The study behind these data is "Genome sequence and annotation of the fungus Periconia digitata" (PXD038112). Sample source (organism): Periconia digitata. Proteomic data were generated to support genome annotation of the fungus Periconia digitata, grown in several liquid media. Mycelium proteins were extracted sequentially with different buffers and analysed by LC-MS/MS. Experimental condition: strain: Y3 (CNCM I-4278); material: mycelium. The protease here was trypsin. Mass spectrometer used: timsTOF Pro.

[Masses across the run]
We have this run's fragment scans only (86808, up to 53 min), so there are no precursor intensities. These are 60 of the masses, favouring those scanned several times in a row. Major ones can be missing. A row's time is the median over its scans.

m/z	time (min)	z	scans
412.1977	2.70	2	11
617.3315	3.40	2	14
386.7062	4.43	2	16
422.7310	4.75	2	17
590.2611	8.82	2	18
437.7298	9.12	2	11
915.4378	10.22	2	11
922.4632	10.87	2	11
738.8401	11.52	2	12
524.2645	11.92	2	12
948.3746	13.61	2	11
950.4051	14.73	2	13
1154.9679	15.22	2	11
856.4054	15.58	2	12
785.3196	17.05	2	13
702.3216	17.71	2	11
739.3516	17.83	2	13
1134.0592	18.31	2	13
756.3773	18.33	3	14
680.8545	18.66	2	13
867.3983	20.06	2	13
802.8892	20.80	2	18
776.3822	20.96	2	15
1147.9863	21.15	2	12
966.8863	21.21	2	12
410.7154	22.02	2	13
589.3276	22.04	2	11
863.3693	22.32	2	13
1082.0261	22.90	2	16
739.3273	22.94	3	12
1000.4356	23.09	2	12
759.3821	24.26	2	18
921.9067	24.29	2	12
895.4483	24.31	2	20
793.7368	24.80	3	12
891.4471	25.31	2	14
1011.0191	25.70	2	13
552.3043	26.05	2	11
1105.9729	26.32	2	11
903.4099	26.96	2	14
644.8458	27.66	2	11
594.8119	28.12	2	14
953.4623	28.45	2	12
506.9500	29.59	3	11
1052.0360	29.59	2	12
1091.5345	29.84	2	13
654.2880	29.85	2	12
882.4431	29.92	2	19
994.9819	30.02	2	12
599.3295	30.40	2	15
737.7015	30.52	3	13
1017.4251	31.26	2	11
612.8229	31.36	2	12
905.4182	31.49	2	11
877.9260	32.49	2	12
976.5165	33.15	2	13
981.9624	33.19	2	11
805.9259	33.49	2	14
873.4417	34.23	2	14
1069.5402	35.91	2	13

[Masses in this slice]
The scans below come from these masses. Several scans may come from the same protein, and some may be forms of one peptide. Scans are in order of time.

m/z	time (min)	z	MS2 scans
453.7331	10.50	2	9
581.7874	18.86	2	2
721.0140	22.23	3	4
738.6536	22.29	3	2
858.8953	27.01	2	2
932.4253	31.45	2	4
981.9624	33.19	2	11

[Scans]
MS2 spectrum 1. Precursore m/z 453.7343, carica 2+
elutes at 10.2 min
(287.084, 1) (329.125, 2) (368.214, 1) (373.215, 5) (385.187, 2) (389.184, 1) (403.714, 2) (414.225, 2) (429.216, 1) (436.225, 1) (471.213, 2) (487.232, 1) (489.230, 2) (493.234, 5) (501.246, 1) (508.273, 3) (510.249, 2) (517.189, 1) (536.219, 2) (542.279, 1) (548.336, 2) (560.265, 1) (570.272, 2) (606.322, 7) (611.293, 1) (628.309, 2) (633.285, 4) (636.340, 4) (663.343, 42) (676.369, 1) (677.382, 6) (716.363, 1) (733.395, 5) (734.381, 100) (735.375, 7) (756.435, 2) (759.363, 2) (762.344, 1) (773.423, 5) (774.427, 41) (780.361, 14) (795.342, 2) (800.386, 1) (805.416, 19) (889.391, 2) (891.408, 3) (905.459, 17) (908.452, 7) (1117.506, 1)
Candidate: TAAGLC(cam)SVK
Assignment confidence: likely
Protein: tRNA-binding domain-containing protein (PDIGIT_LOCUS1919, A0A9W4XHN4), if the peptide is right
Peak labels: 606.322 y5 | 663.343 y6 | 734.381 y7 | 805.416 y8 | 716.363 y7-H2O

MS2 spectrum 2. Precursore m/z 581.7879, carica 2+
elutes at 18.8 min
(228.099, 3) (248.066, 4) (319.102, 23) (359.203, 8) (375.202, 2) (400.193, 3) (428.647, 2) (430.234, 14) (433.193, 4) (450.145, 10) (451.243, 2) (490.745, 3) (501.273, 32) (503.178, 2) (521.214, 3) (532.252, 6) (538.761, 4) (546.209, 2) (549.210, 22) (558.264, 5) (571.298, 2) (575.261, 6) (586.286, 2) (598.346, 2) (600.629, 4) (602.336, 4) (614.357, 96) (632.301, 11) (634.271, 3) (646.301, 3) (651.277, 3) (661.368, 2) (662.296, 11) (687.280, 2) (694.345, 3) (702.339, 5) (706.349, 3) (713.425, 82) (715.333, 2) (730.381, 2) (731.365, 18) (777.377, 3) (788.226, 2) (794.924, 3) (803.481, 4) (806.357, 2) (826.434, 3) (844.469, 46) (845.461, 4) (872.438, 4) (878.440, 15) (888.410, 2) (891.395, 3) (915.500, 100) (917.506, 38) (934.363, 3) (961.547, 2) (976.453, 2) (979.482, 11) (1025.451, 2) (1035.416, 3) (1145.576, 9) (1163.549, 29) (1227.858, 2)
Candidate: SC(cam)AMVLAASPR
Assignment confidence: confident
Protein: tRNA-binding domain-containing protein (PDIGIT_LOCUS1919, A0A9W4XHN4)
Peak labels: 359.203 y3 | 430.234 y4 | 501.273 y5 | 614.357 y6 | 713.425 y7 | 844.469 y8 | 915.500 y9 | 248.066 b2 | 319.102 b3 | 450.145 b4 | 549.210 b5 | 662.296 b6 | 891.395 b9 | 715.333 b7-H2O | 521.214 a5

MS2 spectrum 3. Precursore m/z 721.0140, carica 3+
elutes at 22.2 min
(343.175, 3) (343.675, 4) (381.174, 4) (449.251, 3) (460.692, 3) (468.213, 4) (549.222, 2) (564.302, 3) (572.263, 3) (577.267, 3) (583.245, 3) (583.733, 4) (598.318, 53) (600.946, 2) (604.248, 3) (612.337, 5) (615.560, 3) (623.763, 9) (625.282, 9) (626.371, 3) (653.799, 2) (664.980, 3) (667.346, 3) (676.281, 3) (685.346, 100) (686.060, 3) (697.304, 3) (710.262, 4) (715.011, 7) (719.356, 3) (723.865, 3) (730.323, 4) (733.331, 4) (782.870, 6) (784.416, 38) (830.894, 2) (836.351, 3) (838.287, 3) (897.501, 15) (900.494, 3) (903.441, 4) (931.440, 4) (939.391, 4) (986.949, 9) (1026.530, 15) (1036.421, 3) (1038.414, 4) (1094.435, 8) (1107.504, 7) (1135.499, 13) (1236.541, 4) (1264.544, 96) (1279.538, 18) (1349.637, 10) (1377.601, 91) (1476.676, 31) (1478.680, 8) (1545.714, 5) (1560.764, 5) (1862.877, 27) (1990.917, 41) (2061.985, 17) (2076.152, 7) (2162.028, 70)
Candidate: VAEGEDSHGGPVELVSPPADAK
Assignment confidence: confident
Protein: tRNA-binding domain-containing protein (PDIGIT_LOCUS1919, A0A9W4XHN4)
Peak labels: 598.318 y6 | 685.346 y7 | 343.175 y7++ | 784.416 y8 | 897.501 y9 | 449.251 y9++ | 1026.530 y10 | 1560.764 y16 | 931.440 y19++ | 1990.917 y20 | 2061.985 y21 | 939.391 b10 | 1036.421 b11 | 1135.499 b12 | 1264.544 b13 | 1377.601 b14 | 1476.676 b15 | 830.894 b17++ | 667.346 y7-H2O | 986.949 y20-H2O++ | 468.213 b5-H2O | 583.245 b6-H2O | 623.763 b13-H2O++ | 1545.714 b16-H2O | 1107.504 a12 | 1236.541 a13 | 715.011 precursor-H2O+++ | 381.174 internal PPAD

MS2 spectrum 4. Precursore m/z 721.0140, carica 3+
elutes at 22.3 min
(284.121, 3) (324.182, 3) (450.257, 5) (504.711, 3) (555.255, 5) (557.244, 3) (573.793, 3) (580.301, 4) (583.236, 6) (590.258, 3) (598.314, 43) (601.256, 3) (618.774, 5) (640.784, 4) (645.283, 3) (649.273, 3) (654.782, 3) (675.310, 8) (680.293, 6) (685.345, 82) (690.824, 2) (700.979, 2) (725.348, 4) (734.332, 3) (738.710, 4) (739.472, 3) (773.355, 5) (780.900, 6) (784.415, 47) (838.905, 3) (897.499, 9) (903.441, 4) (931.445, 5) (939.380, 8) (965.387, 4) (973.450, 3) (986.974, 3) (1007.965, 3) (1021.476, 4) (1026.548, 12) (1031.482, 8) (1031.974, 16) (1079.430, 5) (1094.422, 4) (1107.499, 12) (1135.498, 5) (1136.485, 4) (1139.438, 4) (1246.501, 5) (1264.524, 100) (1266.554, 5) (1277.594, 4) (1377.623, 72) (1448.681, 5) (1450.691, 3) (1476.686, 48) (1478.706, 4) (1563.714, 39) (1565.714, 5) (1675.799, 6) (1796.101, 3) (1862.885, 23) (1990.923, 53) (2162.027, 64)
The same precursor as scan 3 and at about the same time. The peaks in common include that scan's b15, y6, y7, y8, y9, y10, y19++ and y20.
Candidate: VAEGEDSHGGPVELVSPPADAK
Assignment confidence: confident
Protein: tRNA-binding domain-containing protein (PDIGIT_LOCUS1919, A0A9W4XHN4)
Peak labels: 598.314 y6 | 685.345 y7 | 784.415 y8 | 897.499 y9 | 1026.548 y10 | 780.900 y16++ | 1675.799 y17 | 931.445 y19++ | 1990.923 y20 | 1031.482 y21++ | 939.380 b10 | 1135.498 b12 | 1264.524 b13 | 1377.623 b14 | 1476.686 b15 | 1563.714 b16 | 1007.965 b21++ | 580.301 y6-H2O | 986.974 y20-H2O++ | 583.236 b6-H2O | 773.355 b16-H2O++ | 1107.499 a12 | 284.121 internal PAD

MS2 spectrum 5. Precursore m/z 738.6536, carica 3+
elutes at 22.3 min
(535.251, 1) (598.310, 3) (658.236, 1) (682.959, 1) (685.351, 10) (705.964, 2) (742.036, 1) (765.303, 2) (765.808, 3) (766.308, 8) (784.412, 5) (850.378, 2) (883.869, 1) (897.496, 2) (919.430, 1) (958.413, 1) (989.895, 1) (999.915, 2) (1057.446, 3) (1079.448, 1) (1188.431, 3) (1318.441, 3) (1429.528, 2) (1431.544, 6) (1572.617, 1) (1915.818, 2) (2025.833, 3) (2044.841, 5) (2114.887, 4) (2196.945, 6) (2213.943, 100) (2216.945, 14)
Candidate: VAEGEDSHGGPVELVSPPADAK, carrying an iron(III) ion in place of three protons (+52.911 Da) at an undetermined site
Assignment confidence: possible
Protein: tRNA-binding domain-containing protein (PDIGIT_LOCUS1919, A0A9W4XHN4), if the peptide is right
Peak labels: 598.310 y6 | 685.351 y7 | 784.412 y8 | 897.496 y9 | 1079.448 y10 | 2114.887 y21 | 765.303 b15++ | 2025.833 y20-H2O | 989.895 b20-H2O++ | 2213.943 precursor

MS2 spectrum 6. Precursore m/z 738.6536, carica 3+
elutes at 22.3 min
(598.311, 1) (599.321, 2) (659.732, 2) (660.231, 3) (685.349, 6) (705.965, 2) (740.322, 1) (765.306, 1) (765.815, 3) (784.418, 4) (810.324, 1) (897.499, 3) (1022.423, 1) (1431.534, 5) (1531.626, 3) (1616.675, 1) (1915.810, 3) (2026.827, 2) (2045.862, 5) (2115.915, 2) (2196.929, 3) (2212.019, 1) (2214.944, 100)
Candidate: VAEGEDSHGGPVELVSPPADAK with an iron(III) ion in place of three protons (+52.911 Da) (unlocalised)
Assignment confidence: possible
Protein: tRNA-binding domain-containing protein (PDIGIT_LOCUS1919, A0A9W4XHN4), if the peptide is right
Peak labels: 598.311 y6 | 685.349 y7 | 784.418 y8 | 897.499 y9 | 1022.423 y20++ | 765.306 b15++ | 2026.827 y20-NH3

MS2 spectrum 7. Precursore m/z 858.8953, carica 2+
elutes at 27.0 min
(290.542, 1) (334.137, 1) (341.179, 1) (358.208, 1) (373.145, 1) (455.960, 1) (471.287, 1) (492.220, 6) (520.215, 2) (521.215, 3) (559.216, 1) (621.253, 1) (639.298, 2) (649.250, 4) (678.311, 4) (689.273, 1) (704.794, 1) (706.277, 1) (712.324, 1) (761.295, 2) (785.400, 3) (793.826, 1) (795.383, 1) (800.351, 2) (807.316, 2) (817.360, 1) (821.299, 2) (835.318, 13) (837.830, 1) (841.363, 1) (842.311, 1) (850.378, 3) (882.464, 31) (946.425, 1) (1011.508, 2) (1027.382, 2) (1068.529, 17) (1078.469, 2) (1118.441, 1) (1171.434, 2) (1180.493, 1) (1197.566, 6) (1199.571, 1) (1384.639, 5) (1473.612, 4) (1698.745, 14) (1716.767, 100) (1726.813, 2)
Candidate: FEGWEGEPEGQLNPK
Assignment confidence: confident
Protein: tRNA-binding domain-containing protein (PDIGIT_LOCUS1919, A0A9W4XHN4)
Peak labels: 358.208 y3 | 471.287 y4 | 785.400 y7 | 882.464 y8 | 1011.508 y9 | 1068.529 y10 | 1197.566 y11 | 334.137 b3 | 520.215 b4 | 649.250 b5 | 706.277 b6 | 835.318 b7 | 1118.441 b10 | 1473.612 b13 | 341.179 y3-NH3 | 712.324 y13-NH3++ | 492.220 a4 | 850.378 precursor-NH3++ | 1716.767 precursor | 373.145 internal EGW

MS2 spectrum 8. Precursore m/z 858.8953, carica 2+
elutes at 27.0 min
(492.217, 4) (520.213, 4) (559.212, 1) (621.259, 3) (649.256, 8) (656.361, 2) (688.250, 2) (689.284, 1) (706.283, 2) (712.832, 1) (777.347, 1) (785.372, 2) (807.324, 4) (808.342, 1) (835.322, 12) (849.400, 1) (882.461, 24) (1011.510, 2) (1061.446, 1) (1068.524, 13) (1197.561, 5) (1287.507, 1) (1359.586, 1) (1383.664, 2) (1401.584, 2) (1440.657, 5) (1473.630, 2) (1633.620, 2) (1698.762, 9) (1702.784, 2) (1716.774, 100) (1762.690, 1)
The same precursor as scan 7 and at about the same time. Recurring here: scan 7's b5, b6, b7, b13, y8, y9, y10 and y11.
Candidate: FEGWEGEPEGQLNPK
Assignment confidence: confident
Protein: tRNA-binding domain-containing protein (PDIGIT_LOCUS1919, A0A9W4XHN4)
Peak labels: 656.361 y6 | 882.461 y8 | 1011.510 y9 | 1068.524 y10 | 1197.561 y11 | 1383.664 y12 | 1440.657 y13 | 785.372 y14++ | 520.213 b4 | 649.256 b5 | 706.283 b6 | 835.322 b7 | 1359.586 b12 | 1473.630 b13 | 621.259 a5 | 807.324 a7 | 1716.774 precursor

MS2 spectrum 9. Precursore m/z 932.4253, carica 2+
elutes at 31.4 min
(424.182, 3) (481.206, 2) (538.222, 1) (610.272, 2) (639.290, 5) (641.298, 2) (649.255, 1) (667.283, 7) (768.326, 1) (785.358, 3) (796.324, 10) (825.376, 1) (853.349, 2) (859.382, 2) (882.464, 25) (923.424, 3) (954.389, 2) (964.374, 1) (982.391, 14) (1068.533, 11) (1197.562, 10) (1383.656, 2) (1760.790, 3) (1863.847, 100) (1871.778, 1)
Relative to scan 7, this peptide measures about 147.06 Da heavier. The peaks in common include scan 7's y8, y10 and y11. Shifted by that mass: that scan's b3 to 481.206 (b4 here), b4 to 667.283 (b5 here), b5 to 796.324 (b6 here), b6 to 853.349 (b7 here), b7 to 982.391 (b8 here).
Candidate: FFEGWEGEPEGQLNPK
Assignment confidence: probable
Protein: tRNA-binding domain-containing protein (PDIGIT_LOCUS1919, A0A9W4XHN4)
Peak labels: 882.464 y8 | 1068.533 y10 | 1197.562 y11 | 1383.656 y12 | 785.358 y14++ | 424.182 b3 | 481.206 b4 | 667.283 b5 | 796.324 b6 | 853.349 b7 | 982.391 b8 | 964.374 b8-H2O | 639.290 a5 | 954.389 a8 | 923.424 precursor-H2O++ | 1863.847 precursor

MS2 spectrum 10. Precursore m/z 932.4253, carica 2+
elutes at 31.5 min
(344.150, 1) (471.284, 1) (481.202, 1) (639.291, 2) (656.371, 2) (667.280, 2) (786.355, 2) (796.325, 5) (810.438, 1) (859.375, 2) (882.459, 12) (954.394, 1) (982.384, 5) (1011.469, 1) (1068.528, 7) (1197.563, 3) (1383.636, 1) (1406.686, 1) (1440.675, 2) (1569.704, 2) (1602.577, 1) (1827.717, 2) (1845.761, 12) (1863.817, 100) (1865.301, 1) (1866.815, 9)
The same precursor as scan 9 and at about the same time. The peaks in common include scan 9's b4, b5, b6, b8, y8, y10, y11 and y12.
Candidate: FFEGWEGEPEGQLNPK
Assignment confidence: confident
Protein: tRNA-binding domain-containing protein (PDIGIT_LOCUS1919, A0A9W4XHN4)
Peak labels: 471.284 y4 | 656.371 y6 | 882.459 y8 | 1068.528 y10 | 1197.563 y11 | 1383.636 y12 | 1440.675 y13 | 1569.704 y14 | 481.202 b4 | 667.280 b5 | 796.325 b6 | 982.384 b8 | 639.291 a5 | 954.394 a8

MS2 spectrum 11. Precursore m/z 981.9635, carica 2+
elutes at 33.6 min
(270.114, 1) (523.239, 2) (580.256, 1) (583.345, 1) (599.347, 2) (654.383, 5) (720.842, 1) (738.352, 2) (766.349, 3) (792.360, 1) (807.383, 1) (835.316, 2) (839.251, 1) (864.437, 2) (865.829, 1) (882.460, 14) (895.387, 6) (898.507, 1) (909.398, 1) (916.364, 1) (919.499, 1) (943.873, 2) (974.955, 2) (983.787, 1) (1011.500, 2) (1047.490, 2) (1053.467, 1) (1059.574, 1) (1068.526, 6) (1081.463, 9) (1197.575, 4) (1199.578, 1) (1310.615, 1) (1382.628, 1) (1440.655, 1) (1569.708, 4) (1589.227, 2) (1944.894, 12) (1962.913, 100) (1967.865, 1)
Relative to scan 9, the neutral mass is about 99.08 Da heavier. Shared peaks include scan 9's y8, y10 and y11. Shifted by that mass: that scan's b5 to 766.349 (b6 here), b6 to 895.387 (b7 here), b8 to 1081.463 (b9 here).
Candidate: VFFEGWEGEPEGQLNPK
Assignment confidence: probable
Protein: tRNA-binding domain-containing protein (PDIGIT_LOCUS1919, A0A9W4XHN4)
Peak labels: 599.347 y5 | 882.460 y8 | 1011.500 y9 | 1068.526 y10 | 1197.575 y11 | 1440.655 y13 | 720.842 y13++ | 1569.708 y14 | 766.349 b6 | 895.387 b7 | 1081.463 b9 | 864.437 y8-H2O | 738.352 a6 | 1053.467 a9 | 1962.913 precursor

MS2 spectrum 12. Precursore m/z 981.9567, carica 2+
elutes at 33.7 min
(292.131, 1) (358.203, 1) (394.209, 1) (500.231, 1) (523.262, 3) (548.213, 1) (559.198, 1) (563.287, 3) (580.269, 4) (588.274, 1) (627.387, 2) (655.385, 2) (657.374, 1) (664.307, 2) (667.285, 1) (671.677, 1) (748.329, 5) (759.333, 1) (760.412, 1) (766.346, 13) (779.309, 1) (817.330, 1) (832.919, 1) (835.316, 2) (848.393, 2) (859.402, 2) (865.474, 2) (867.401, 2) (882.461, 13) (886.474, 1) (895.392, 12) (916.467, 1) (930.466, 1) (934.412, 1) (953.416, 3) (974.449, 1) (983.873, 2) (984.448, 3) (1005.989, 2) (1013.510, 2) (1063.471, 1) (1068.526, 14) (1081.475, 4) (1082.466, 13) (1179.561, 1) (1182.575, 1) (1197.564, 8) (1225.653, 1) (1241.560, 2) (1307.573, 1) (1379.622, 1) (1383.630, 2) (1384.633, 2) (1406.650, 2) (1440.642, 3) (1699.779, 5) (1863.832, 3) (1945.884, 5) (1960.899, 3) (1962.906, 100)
Same precursor as scan 11 and at about the same time. Recurring here: that scan's b6, b7, b9, y8, y10, y11 and y13.
Candidate: VFFEGWEGEPEGQLNPK
Assignment confidence: confident
Protein: tRNA-binding domain-containing protein (PDIGIT_LOCUS1919, A0A9W4XHN4)
Peak labels: 358.203 y3 | 882.461 y8 | 1068.526 y10 | 1197.564 y11 | 1383.630 y12 | 1440.642 y13 | 1863.832 y16 | 394.209 b3 | 523.262 b4 | 580.269 b5 | 766.346 b6 | 895.392 b7 | 1081.475 b9 | 1307.573 b11 | 1179.561 y11-H2O | 1699.779 y15-NH3 | 748.329 b6-H2O | 934.412 b8-H2O | 867.401 a7 | 1962.906 precursor | 1384.633 y12 13C

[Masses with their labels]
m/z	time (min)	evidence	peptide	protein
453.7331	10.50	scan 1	TAAGLC(cam)SVK (uncertain)	tRNA-binding domain-containing protein (A0A9W4XHN4), if the peptide is right
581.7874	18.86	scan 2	SC(cam)AMVLAASPR	tRNA-binding domain-containing protein (A0A9W4XHN4)
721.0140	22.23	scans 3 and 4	VAEGEDSHGGPVELVSPPADAK	tRNA-binding domain-containing protein (A0A9W4XHN4)
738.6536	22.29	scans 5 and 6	VAEGEDSHGGPVELVSPPADAK and an iron(III) ion in place of three protons (+52.911 Da), position not fixed by the fragments (only a guess)	tRNA-binding domain-containing protein (A0A9W4XHN4), if the peptide is right
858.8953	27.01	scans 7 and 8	FEGWEGEPEGQLNPK	tRNA-binding domain-containing protein (A0A9W4XHN4)
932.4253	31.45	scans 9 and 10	FFEGWEGEPEGQLNPK	tRNA-binding domain-containing protein (A0A9W4XHN4)
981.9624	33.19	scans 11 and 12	VFFEGWEGEPEGQLNPK	tRNA-binding domain-containing protein (A0A9W4XHN4)

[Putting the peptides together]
- Scans 2, 3, 4, 7, 8, 9, 10, 11 and 12: 5 peptides of tRNA-binding domain-containing protein (PDIGIT_LOCUS1919, A0A9W4XHN4). These scans cover residues 409-441 and 446-462 of its 523 residues. Scans 1, 5 and 6 may belong here too.